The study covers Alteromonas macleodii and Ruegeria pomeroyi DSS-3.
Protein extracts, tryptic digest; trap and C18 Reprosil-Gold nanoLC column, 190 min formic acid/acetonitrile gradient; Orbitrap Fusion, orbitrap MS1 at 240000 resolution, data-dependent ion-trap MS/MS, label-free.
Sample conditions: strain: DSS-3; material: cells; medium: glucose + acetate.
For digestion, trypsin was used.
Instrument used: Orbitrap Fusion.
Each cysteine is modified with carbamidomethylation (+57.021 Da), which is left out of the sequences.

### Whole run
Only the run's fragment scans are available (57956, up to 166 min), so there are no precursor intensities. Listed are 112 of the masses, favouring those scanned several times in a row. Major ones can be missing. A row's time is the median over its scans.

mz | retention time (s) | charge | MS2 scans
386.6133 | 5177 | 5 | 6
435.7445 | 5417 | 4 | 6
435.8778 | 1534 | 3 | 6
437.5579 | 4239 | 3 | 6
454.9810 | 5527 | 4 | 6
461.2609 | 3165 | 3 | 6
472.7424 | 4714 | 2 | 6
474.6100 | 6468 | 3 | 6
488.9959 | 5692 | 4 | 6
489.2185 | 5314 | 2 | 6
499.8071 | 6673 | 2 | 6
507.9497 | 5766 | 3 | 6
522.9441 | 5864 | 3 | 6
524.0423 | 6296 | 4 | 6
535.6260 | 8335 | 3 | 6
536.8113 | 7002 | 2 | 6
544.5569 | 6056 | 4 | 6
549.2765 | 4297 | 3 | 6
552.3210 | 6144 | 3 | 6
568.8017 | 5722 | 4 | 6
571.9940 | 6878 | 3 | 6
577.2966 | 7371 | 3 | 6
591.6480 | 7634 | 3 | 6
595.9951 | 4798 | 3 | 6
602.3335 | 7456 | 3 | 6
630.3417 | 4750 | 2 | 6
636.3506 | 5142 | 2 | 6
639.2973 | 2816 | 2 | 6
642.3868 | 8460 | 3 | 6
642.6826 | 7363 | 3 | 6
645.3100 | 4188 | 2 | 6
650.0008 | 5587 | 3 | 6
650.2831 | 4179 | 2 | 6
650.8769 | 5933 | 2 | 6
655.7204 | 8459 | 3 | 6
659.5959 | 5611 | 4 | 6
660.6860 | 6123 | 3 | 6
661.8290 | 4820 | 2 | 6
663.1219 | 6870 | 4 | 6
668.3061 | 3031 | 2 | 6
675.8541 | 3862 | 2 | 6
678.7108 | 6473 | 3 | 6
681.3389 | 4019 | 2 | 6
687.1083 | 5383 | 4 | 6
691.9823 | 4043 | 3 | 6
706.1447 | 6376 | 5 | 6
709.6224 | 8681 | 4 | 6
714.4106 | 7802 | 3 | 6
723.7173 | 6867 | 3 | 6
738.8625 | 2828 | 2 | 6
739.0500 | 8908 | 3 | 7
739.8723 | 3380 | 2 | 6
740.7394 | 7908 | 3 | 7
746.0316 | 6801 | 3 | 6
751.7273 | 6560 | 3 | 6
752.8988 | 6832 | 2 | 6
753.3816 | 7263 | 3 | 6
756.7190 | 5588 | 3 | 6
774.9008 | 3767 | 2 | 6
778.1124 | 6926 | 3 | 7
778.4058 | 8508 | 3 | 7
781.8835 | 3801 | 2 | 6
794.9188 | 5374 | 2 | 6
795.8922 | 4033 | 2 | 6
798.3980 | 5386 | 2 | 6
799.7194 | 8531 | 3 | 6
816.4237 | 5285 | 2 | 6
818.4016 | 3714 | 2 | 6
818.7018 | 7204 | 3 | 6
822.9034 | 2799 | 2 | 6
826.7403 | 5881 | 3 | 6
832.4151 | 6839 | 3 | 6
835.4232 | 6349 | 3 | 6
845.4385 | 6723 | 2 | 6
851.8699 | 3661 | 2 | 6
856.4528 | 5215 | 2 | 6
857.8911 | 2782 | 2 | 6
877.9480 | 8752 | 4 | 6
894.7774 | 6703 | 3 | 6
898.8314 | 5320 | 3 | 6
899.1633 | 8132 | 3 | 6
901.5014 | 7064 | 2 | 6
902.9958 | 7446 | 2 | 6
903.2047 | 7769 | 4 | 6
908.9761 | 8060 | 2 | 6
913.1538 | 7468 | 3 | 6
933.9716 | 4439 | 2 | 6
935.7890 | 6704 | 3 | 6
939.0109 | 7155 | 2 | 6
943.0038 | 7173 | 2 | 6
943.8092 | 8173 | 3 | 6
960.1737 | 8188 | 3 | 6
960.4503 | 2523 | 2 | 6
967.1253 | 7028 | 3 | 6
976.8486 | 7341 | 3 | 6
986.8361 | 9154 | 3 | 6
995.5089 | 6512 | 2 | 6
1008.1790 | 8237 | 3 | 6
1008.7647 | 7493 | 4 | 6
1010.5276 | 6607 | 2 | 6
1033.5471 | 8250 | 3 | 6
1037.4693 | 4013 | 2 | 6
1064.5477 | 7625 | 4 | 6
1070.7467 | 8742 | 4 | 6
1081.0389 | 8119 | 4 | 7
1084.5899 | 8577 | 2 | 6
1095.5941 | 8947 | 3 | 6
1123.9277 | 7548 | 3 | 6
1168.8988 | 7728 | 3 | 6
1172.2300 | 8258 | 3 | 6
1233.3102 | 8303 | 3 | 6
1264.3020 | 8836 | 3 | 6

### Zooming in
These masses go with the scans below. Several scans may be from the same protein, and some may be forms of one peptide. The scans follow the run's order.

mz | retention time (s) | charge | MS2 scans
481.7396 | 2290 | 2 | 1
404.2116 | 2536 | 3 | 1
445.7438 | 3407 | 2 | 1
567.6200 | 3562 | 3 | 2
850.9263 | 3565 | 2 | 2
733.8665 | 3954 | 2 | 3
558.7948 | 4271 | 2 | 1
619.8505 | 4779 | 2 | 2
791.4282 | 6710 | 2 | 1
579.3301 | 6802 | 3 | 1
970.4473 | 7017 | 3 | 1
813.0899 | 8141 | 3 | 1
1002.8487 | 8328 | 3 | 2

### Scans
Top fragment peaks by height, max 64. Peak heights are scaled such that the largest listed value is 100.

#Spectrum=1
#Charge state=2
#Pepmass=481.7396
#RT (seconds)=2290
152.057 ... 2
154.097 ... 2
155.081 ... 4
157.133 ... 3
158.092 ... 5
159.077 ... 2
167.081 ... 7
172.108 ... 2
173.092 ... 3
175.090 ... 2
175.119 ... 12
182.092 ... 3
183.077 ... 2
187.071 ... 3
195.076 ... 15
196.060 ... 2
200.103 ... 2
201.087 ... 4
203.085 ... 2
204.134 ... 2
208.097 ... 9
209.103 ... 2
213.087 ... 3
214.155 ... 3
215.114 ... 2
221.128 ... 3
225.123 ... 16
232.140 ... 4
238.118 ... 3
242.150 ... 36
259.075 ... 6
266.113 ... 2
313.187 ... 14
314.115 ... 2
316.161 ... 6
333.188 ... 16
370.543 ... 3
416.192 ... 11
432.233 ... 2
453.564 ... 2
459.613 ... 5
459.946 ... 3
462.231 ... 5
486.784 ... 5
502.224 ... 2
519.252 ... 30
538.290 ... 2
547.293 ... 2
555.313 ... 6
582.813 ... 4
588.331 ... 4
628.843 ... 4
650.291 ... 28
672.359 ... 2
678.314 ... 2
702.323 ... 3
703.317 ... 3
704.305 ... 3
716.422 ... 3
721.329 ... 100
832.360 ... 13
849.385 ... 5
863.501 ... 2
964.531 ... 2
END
Fragment matches: 175.119 is y1 +R | 232.140 is y2 +G | 333.188 is y3 +T | 462.231 is y4 +E | 519.252 is y5 +G | 650.291 is y6 +M | 721.329 is y7 +A | 849.385 is y8 +Q | 242.150 is b2 +LQ | 313.187 is b3 +A | 158.092 is y1-NH3 | 215.114 is y2-NH3 | 316.161 is y3-NH3 | 502.224 is y5-NH3 | 703.317 is y7-H2O | 704.305 is y7-NH3 | 832.360 is y8-NH3 | 416.192 is y8-H2O(2+) | 225.123 is b2-NH3 | 214.155 is a2 | 159.077 is internal TG | 172.108 is internal QA-CO | 175.090 is internal AM-CO | 187.071 is internal GE | 200.103 is internal QA | 203.085 is internal AM
Proposed peptide: LQAMGETGR - 0.99

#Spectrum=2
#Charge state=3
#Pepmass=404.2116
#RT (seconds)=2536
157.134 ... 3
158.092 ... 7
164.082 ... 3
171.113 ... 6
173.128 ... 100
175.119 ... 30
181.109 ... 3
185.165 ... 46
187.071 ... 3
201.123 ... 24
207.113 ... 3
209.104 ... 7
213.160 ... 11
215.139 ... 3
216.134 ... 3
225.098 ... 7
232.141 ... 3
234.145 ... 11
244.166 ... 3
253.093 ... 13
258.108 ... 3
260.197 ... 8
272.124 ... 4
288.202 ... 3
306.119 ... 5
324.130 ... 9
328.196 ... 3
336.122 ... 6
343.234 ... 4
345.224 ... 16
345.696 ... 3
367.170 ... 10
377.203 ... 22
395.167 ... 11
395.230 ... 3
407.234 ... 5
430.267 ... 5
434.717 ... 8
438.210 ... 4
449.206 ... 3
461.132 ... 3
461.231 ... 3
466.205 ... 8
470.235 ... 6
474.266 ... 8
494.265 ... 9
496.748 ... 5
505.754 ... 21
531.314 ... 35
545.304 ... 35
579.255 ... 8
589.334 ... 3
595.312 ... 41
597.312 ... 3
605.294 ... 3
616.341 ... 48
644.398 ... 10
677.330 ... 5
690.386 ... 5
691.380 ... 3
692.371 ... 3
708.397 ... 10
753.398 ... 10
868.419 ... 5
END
Fragment matches: 175.119 is y1 +R | 288.202 is y2 +I | 345.224 is y3 +G | 474.266 is y4 +E | 545.304 is y5 +A | 616.341 is y6 +A | 753.398 is y7 +H | 377.203 is y7(2+) | 868.419 is y8 +D | 434.717 is y8(2+) | 470.235 is y9(2+) +A | 505.754 is y10(2+) +A | 201.123 is b2 +SL | 158.092 is y1-NH3 | 328.196 is y3-NH3 | 461.231 is y9-H2O(2+) | 496.748 is y10-H2O(2+) | 173.128 is a2 | 244.166 is a3 | 171.113 is internal GI | 181.109 is internal HA-CO | 187.071 is internal AD | 209.104 is internal HA | 225.098 is internal DH-CO | 253.093 is internal DH | 258.108 is internal AAD | 272.124 is internal AAE | 324.130 is internal ADH | 395.167 is internal AADH
Proposed peptide: SLAADHAAEGIR - 0.99

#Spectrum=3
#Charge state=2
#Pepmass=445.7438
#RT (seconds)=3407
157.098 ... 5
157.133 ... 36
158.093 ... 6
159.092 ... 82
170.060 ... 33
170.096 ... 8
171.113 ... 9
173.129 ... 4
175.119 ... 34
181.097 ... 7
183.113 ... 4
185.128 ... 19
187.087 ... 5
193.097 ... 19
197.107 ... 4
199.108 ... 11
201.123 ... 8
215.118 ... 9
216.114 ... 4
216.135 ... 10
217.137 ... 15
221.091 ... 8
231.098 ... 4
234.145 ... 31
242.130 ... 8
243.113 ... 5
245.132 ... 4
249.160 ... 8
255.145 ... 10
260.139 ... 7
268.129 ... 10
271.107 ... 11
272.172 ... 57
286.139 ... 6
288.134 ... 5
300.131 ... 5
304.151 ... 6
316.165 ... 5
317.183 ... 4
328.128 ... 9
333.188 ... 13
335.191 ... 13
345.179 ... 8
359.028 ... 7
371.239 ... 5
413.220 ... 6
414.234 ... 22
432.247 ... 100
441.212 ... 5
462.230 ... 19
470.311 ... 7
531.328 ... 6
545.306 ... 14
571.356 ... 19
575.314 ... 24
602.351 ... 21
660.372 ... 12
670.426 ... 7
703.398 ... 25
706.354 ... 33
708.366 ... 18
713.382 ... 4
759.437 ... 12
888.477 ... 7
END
Fragment matches: 234.145 is y2 +SK | 335.191 is y3 +T | 432.247 is y4 +P | 602.351 is y6 +GI | 703.398 is y7 +T | 288.134 is b2 +WT | 216.135 is y2-H2O | 317.183 is y3-H2O | 414.234 is y4-H2O | 260.139 is a2 | 268.129 is internal PTS-H2O | 286.139 is internal PTS | 159.092 is imm. W
Proposed peptide: WTGIPTSK selected as M+1 - 0.85
Probably mixed in: ALMLEGTR [z=2] - 175.119 is y1 | 185.128 is b2 | 333.188 is y3 | 462.230 is y4 | 575.314 is y5 | 706.354 is y6

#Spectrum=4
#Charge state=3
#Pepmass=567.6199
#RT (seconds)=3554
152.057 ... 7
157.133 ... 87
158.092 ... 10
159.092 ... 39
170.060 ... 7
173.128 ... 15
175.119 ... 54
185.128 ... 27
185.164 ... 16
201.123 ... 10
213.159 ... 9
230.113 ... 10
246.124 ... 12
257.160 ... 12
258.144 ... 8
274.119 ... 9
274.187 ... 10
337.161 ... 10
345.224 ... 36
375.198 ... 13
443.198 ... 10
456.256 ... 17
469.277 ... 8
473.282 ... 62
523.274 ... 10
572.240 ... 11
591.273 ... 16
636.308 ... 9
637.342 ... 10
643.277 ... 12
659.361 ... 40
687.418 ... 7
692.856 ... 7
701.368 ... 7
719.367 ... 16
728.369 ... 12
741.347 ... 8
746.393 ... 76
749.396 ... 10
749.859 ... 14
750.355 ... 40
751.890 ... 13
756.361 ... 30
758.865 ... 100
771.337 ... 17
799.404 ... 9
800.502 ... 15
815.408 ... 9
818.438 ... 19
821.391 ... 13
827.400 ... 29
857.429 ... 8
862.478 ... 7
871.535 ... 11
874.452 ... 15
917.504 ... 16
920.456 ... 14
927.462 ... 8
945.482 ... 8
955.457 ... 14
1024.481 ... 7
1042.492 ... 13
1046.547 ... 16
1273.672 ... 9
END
Fragment matches: 175.119 is y1 +R | 274.187 is y2 +V | 345.224 is y3 +A | 473.282 is y4 +Q | 659.361 is y5 +W | 746.393 is y6 +S | 874.452 is y7 +Q | 945.482 is y8 +A | 758.865 is y13(2+) | 815.408 is y14(2+) +L | 185.128 is b2 +AL | 756.361 is b7 | 827.400 is b8 +A | 955.457 is b9 +Q | 1042.492 is b10 +S | 158.092 is y1-NH3 | 257.160 is y2-NH3 | 456.256 is y4-NH3 | 857.429 is y7-NH3 | 749.859 is y13-H2O(2+) | 750.355 is y13-NH3(2+) | 1024.481 is b10-H2O | 157.133 is a2 | 728.369 is a7 | 799.404 is a8 | 927.462 is a9 | 246.124 is internal SW-CO | 274.119 is internal SW | 443.198 is internal GNRD | 159.092 is imm. W
Proposed peptide: ALGNRDEAQSWQAVR - 0.99
Probably mixed in: VTTQNLEVVKTDAER [z=3] - 201.123 is b2 | 375.198 is y3 | 591.273 is y5 | 719.367 is y6 | 818.438 is y7 | 917.504 is y8 | 1046.547 is y9 | 1273.672 is y11

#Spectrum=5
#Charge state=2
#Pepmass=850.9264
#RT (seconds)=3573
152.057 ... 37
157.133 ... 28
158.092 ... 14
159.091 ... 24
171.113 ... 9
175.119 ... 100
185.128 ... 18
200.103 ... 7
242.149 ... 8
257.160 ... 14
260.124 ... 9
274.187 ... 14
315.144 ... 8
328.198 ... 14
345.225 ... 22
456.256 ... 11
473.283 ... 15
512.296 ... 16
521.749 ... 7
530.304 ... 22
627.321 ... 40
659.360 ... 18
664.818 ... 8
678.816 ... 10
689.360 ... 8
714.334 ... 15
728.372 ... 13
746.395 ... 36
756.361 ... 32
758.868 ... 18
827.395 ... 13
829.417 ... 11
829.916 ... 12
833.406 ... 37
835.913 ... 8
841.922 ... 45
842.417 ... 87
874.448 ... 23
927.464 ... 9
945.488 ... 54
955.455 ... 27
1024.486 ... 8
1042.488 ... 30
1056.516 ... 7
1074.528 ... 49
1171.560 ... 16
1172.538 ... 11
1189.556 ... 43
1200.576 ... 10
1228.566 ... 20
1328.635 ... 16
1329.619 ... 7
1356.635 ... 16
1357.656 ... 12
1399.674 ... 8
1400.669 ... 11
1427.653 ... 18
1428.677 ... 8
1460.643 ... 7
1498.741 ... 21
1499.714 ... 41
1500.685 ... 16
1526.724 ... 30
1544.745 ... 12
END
Same neutral mass as scan 4, in a different charge state and at about the same time. The peaks in common include that scan's y2, y3, y4, y5, y6, y7, y8 and y13(2+).
Fragment matches: 175.119 is y1 +R | 274.187 is y2 +V | 345.225 is y3 +A | 473.283 is y4 +Q | 659.360 is y5 +W | 746.395 is y6 +S | 874.448 is y7 +Q | 945.488 is y8 +A | 1074.528 is y9 +E | 1189.556 is y10 +D | 758.868 is y13(2+) +GNR | 185.128 is b2 +AL | 242.149 is b3 +G | 512.296 is b5 +NR | 627.321 is b6 +D | 756.361 is b7 +E | 827.395 is b8 +A | 955.455 is b9 +Q | 1042.488 is b10 +S | 521.749 is b10(2+) | 1228.566 is b11 +W | 1356.635 is b12 +Q | 678.816 is b12(2+) | 1427.653 is b13 +A | 714.334 is b13(2+) | 1526.724 is b14 +V | 158.092 is y1-NH3 | 257.160 is y2-NH3 | 328.198 is y3-NH3 | 456.256 is y4-NH3 | 728.372 is y6-H2O | 1056.516 is y9-H2O | 1171.560 is y10-H2O | 1172.538 is y10-NH3 | 1328.635 is y11-NH3 | 664.818 is y11-NH3(2+) | 1024.486 is b10-H2O | 157.133 is a2 | 927.464 is a9 | 1200.576 is a11 | 1399.674 is a13 | 1498.741 is a14 | 841.922 is p-H2O(2+) | 842.417 is p-NH3(2+) | 171.113 is internal LG | 200.103 is internal AQ | 315.144 is internal WQ | 159.091 is imm. W | 1400.669 is a13 13C
Proposed peptide: ALGNRDEAQSWQAVR - 0.99

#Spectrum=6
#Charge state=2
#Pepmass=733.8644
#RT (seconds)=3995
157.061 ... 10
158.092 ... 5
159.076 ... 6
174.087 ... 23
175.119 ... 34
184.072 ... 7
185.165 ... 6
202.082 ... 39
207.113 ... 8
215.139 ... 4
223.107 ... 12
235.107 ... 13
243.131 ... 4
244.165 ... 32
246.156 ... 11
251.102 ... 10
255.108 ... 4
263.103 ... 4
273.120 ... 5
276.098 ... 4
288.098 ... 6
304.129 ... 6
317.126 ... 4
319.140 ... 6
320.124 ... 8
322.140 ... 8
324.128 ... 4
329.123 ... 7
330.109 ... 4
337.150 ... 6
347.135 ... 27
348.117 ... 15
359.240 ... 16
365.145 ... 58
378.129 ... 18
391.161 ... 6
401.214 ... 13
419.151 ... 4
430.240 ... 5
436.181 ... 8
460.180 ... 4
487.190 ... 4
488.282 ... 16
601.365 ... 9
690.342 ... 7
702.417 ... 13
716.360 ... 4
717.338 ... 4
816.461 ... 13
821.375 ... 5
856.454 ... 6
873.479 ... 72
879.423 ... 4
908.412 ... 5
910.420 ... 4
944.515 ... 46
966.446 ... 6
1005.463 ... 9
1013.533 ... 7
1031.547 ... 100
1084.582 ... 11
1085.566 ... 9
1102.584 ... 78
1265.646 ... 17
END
Fragment matches: 175.119 is y1 +R | 246.156 is y2 +A | 359.240 is y3 +L | 488.282 is y4 +E | 601.365 is y5 +I | 702.417 is y6 +T | 816.461 is y7 +N | 873.479 is y8 +G | 944.515 is y9 +A | 1031.547 is y10 +S | 1102.584 is y11 +A | 1265.646 is y12 +Y | 202.082 is b2 +NS | 365.145 is b3 +Y | 436.181 is b4 +A | 158.092 is y1-NH3 | 856.454 is y8-NH3 | 1013.533 is y10-H2O | 1084.582 is y11-H2O | 1085.566 is y11-NH3 | 184.072 is b2-H2O | 347.135 is b3-H2O | 348.117 is b3-NH3 | 419.151 is b4-NH3 | 174.087 is a2 | 337.150 is a3 | 159.076 is internal AS | 207.113 is internal YA-CO | 215.139 is internal TI | 223.107 is internal SY-CO | 235.107 is internal YA | 243.131 is internal IE | 251.102 is internal SY | 255.108 is internal GNT-H2O | 273.120 is internal GNT | 304.129 is internal SYA-H2O | 322.140 is internal SYA
Proposed peptide: NSYASAGNTIELAR - 0.99
Probably mixed in: SEDGLSYTVDPER [z=2] - 401.214 is y3 | 716.360 is y6 | 879.423 is y7 | 966.446 is y8

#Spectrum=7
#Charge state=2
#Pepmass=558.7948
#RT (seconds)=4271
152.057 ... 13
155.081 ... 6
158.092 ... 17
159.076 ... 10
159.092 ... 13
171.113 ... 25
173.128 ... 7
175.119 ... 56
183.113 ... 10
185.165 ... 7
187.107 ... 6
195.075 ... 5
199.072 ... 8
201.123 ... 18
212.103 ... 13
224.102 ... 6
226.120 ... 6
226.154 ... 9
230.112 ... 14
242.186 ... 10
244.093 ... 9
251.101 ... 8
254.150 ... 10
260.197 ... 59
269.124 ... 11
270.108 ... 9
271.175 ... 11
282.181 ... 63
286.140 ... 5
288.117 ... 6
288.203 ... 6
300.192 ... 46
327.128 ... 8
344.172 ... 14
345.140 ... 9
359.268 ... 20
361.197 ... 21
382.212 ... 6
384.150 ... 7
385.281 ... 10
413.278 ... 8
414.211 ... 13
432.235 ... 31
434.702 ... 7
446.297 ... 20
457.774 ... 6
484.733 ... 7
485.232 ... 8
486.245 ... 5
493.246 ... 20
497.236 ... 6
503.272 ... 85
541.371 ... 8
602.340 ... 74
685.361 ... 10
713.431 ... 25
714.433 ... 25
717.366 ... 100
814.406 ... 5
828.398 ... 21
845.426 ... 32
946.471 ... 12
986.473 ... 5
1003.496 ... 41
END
Fragment matches: 175.119 is y1 +R | 361.197 is y2 +W | 432.235 is y3 +A | 503.272 is y4 +A | 602.340 is y5 +V | 717.366 is y6 +D | 845.426 is y7 +Q | 946.471 is y8 +T | 1003.496 is y9 +G | 171.113 is b2 +LG | 158.092 is y1-NH3 | 344.172 is y2-NH3 | 486.245 is y4-NH3 | 828.398 is y7-NH3 | 414.211 is y7-H2O(2+) | 986.473 is y9-NH3 | 493.246 is y9-H2O(2+) | 254.150 is b3-H2O | 382.212 is b4-H2O | 497.236 is b5-H2O | 159.076 is internal GT | 212.103 is internal TQ-H2O | 230.112 is internal TQ | 244.093 is internal QD | 286.140 is internal DVA | 327.128 is internal TQD-H2O | 345.140 is internal TQD | 159.092 is imm. W
Proposed peptide: LGTQDVAAWR - 0.99

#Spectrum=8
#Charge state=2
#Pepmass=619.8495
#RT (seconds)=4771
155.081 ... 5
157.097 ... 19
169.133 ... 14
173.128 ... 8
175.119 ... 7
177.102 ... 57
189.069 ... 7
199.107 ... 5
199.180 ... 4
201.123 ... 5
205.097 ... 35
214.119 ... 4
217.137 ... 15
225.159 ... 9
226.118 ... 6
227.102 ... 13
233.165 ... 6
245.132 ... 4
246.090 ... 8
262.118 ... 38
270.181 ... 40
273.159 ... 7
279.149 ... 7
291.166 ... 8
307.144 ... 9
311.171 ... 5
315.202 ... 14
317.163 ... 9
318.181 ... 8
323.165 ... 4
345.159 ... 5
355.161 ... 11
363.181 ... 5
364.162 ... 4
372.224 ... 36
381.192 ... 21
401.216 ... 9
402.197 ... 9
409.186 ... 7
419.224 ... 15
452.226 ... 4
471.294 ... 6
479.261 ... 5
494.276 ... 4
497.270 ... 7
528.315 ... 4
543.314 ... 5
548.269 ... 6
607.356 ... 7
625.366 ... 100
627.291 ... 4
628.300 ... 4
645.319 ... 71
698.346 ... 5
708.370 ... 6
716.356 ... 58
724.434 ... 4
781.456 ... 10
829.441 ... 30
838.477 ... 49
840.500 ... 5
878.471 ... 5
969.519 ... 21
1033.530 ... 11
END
Fragment matches: 315.202 is y3 +PAK | 372.224 is y4 +G | 471.294 is y5 +V | 528.315 is y6 +G | 625.366 is y7 +P | 724.434 is y8 +V | 781.456 is y9 +G | 838.477 is y10 +G | 969.519 is y11 +M | 157.097 is b2 +GV | 270.181 is b3 +L | 201.123 is y2-NH3 | 214.119 is internal GGV | 226.118 is internal GPA | 246.090 is internal MGG | 311.171 is internal GGVP | 345.159 is internal MGGV | 479.261 is internal PGVGPA
Proposed peptide: GVLMGGVPGVGPAK - 0.99

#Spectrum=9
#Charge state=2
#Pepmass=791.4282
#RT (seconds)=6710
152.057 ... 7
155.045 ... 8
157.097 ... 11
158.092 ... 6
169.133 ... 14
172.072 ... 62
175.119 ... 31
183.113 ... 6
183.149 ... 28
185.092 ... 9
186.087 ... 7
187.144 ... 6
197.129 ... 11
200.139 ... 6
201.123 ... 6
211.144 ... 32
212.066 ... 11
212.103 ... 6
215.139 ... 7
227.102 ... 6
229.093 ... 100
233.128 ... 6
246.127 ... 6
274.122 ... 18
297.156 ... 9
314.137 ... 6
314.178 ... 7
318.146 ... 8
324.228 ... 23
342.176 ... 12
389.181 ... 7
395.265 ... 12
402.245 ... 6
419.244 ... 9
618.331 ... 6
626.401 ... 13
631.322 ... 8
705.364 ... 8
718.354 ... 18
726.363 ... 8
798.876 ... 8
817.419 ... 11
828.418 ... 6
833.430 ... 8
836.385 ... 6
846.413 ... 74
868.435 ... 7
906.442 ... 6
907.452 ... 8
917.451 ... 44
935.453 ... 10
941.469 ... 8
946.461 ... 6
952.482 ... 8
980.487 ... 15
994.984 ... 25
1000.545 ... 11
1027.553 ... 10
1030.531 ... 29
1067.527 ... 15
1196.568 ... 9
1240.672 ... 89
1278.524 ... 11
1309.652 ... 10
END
Fragment matches: 175.119 is y1 +R | 402.245 is y4 +VAG | 846.413 is y8 | 917.451 is y9 +A | 1030.531 is y10 +L | 1240.672 is y12 +PL | 172.072 is b2 +NG | 229.093 is b3 +G | 342.176 is b4 +L | 158.092 is y1-NH3 | 155.045 is b2-NH3 | 212.066 is b3-NH3 | 183.149 is internal LP-CO | 211.144 is internal LP | 324.228 is internal LPL | 395.265 is internal PLLA
Proposed peptide: NGGLPLLAPMSEVAGR - 0.99

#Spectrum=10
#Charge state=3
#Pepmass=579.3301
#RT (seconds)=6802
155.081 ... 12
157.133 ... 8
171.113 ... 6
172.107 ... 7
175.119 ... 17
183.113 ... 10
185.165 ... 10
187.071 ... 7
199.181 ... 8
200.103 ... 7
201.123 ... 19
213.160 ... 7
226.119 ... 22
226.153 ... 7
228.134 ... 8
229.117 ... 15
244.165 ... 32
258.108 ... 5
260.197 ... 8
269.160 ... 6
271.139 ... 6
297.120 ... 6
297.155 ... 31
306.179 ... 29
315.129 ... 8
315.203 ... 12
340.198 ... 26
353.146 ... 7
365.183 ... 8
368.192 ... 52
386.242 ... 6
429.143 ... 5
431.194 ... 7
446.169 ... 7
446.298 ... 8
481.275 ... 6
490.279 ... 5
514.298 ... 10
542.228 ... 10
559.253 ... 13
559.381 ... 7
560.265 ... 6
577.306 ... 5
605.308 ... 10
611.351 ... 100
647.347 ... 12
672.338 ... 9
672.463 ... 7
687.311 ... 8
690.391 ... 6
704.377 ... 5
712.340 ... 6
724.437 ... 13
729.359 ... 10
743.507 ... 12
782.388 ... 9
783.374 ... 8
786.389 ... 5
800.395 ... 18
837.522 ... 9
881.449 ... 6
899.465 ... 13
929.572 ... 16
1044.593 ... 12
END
Fragment matches: 244.165 is y2 +PK | 315.203 is y3 +A | 386.242 is y4 +A | 514.298 is y6 +GA | 611.351 is y7 +P | 306.179 is y7(2+) | 724.437 is y8 +I | 837.522 is y9 +L | 200.103 is b2 +QA | 315.129 is b3 +D | 446.169 is b4 +M | 559.253 is b5 +I | 672.338 is b6 +I | 729.359 is b7 +G | 800.395 is b8 +A | 899.465 is b9 +V | 226.153 is y2-H2O | 297.120 is b3-H2O | 429.143 is b4-NH3 | 542.228 is b5-NH3 | 712.340 is b7-NH3 | 782.388 is b8-H2O | 783.374 is b8-NH3 | 881.449 is b9-H2O | 172.107 is a2 | 155.081 is internal PG | 171.113 is internal IG | 185.165 is internal VL-CO | 187.071 is internal AD | 213.160 is internal VL | 226.119 is internal PGA | 228.134 is internal GAV | 271.139 is internal GAAA | 297.155 is internal PGAA | 368.192 is internal PGAAA | 431.194 is internal ADMI
Proposed peptide: QADMIIGAVLIPGAAAPK - 0.99

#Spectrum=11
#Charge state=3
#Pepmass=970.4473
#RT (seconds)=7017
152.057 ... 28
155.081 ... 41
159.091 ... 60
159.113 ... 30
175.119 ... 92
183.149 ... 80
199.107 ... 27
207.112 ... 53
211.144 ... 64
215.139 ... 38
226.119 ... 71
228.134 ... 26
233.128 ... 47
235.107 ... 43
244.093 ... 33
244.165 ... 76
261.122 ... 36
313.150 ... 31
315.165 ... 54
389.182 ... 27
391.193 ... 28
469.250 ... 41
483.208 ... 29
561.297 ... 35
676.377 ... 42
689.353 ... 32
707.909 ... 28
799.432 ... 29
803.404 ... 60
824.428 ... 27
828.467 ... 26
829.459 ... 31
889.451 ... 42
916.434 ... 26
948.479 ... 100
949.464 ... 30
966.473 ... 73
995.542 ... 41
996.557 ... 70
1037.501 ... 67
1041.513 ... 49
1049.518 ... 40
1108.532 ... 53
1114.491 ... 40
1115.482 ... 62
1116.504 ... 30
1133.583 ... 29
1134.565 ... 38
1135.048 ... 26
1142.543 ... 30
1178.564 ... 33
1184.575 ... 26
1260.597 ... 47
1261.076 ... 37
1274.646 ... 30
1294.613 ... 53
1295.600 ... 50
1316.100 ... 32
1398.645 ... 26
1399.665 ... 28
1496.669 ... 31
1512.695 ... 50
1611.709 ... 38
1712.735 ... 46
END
Fragment matches: nothing assigned
Proposed peptide: none found

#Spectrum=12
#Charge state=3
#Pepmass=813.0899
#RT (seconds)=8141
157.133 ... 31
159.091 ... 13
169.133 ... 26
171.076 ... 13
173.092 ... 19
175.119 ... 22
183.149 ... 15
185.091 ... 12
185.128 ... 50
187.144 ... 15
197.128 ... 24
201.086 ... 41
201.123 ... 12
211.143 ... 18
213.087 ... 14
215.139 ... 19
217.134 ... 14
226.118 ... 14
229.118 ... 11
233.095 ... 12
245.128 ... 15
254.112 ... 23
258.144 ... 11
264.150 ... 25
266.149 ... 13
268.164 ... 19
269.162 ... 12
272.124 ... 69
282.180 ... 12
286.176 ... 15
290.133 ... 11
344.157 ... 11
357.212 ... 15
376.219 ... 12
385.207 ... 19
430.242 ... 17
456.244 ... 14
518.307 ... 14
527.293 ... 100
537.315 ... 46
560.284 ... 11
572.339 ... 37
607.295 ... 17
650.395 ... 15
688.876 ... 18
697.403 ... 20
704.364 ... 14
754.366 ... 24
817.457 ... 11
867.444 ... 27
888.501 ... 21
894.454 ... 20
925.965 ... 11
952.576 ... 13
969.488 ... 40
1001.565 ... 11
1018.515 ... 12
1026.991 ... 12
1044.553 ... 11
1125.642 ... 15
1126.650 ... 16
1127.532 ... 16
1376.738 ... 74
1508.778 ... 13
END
Fragment matches: 518.307 is y4 | 704.364 is y6 +AD | 817.457 is y7 +L | 888.501 is y8 +A | 1001.565 is y9 +L | 1376.738 is y12 +PFM | 688.876 is y12(2+) | 925.965 is y17(2+) | 290.133 is b3 +TST | 171.076 is b2-H2O | 272.124 is b3-H2O | 385.207 is b4-H2O | 456.244 is b5-H2O | 268.164 is internal TIA-H2O | 286.176 is internal TIA | 344.157 is internal GNAT | 560.284 is internal PFMLA | 159.091 is imm. W
Proposed peptide: TSTIALGNATMPFMLALADKGWK - 0.90

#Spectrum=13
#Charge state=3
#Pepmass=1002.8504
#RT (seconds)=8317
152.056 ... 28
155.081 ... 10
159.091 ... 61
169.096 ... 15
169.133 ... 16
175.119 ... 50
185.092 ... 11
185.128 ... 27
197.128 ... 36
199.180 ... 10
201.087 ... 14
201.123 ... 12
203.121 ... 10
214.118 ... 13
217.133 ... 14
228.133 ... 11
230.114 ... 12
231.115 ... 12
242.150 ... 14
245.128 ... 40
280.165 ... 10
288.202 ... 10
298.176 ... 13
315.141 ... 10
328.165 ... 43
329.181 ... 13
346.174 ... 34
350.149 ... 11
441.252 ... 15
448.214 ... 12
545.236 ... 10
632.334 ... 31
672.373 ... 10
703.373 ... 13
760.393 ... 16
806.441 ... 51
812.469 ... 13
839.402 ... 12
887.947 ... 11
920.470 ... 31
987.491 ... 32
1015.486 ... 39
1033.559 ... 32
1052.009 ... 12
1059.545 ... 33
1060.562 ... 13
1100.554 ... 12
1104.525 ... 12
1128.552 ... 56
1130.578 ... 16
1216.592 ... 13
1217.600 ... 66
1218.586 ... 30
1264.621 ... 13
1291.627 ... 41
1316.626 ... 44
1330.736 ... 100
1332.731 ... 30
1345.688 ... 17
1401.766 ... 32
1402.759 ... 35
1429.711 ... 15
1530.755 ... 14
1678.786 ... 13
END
Fragment matches: 175.119 is y1 +R | 448.214 is y4 +SGE | 632.334 is y6 +AL | 760.393 is y7 +Q | 1059.545 is y10 +AEV | 1130.578 is y11 +A | 1217.600 is y12 +S | 185.128 is b2 +AL | 987.491 is b9 | 230.114 is internal SAA | 329.181 is internal LQS
Proposed peptide: ALMLEGTRDFPLGFLQSAAEVQALSGER - 0.90

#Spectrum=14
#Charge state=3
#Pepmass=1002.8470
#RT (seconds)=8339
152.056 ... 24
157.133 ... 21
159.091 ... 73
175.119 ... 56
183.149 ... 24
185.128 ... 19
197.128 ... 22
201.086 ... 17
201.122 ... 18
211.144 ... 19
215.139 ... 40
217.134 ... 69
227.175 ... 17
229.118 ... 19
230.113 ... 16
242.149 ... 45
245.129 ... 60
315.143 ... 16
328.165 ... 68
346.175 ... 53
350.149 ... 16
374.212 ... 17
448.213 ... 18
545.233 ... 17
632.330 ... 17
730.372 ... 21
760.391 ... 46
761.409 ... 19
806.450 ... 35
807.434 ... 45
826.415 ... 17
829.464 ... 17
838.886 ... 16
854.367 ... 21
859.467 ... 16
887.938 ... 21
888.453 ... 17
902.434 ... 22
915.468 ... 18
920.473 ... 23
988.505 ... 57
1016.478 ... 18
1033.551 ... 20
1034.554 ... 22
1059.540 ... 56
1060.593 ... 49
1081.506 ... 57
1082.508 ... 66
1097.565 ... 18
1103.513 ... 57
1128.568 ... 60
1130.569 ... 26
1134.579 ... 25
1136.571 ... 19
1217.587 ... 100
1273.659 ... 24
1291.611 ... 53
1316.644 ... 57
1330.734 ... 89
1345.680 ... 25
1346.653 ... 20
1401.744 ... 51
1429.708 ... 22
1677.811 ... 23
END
The same precursor as scan 13 and at about the same time. The peaks in common include that scan's b2, y1, y4, y6, y7, y10 and y11.
Fragment matches: 175.119 is y1 +R | 448.213 is y4 +SGE | 632.330 is y6 +AL | 760.391 is y7 +Q | 859.467 is y8 +V | 988.505 is y9 +E | 1059.540 is y10 +A | 1130.569 is y11 +A | 1345.680 is y13 +QS | 888.453 is y17(2+) | 185.128 is b2 +AL | 1134.579 is b10 | 1401.744 is b13 +PLG | 157.133 is a2 | 230.113 is internal SAA
Proposed peptide: ALMLEGTRDFPLGFLQSAAEVQALSGER - 0.90

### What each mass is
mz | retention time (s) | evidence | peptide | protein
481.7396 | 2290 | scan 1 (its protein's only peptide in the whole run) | LQAMGETGR | Glycosyl transferase, group 1 family protein (Q5LV60) (rests on one peptide)
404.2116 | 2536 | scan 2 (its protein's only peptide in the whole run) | SLAADHAAEGIR | linC-2 (rests on one peptide)
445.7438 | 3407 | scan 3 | WTGIPTSK selected as M+1 | clpB
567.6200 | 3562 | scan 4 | ALGNRDEAQSWQAVR | Uncharacterized protein (Q5LTH6)
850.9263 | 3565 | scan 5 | ALGNRDEAQSWQAVR | Uncharacterized protein (Q5LTH6)
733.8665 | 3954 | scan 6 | NSYASAGNTIELAR | ald
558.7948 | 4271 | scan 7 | LGTQDVAAWR | ActC domain protein (Q5LRN1)
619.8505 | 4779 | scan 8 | GVLMGGVPGVGPAK | ald
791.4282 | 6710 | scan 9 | NGGLPLLAPMSEVAGR | ald
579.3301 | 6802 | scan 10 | QADMIIGAVLIPGAAAPK | ald
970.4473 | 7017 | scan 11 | unlabelled | -
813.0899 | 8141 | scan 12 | TSTIALGNATMPFMLALADKGWK | ald
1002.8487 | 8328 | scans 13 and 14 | ALMLEGTRDFPLGFLQSAAEVQALSGER | ActC domain protein (Q5LRN1)

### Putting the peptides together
- Scans 6, 8, 9, 10 and 12: 5 peptides of Alanine dehydrogenase (ald, Q5LX18). These scans cover residues 124-139, 157-170, 217-248 and 308-330 of its 371 residues.
- Scans 7, 13 and 14: 2 peptides of ActC domain protein (SPO2094, Q5LRN1). These scans cover residues 8-45 of its 170 residues.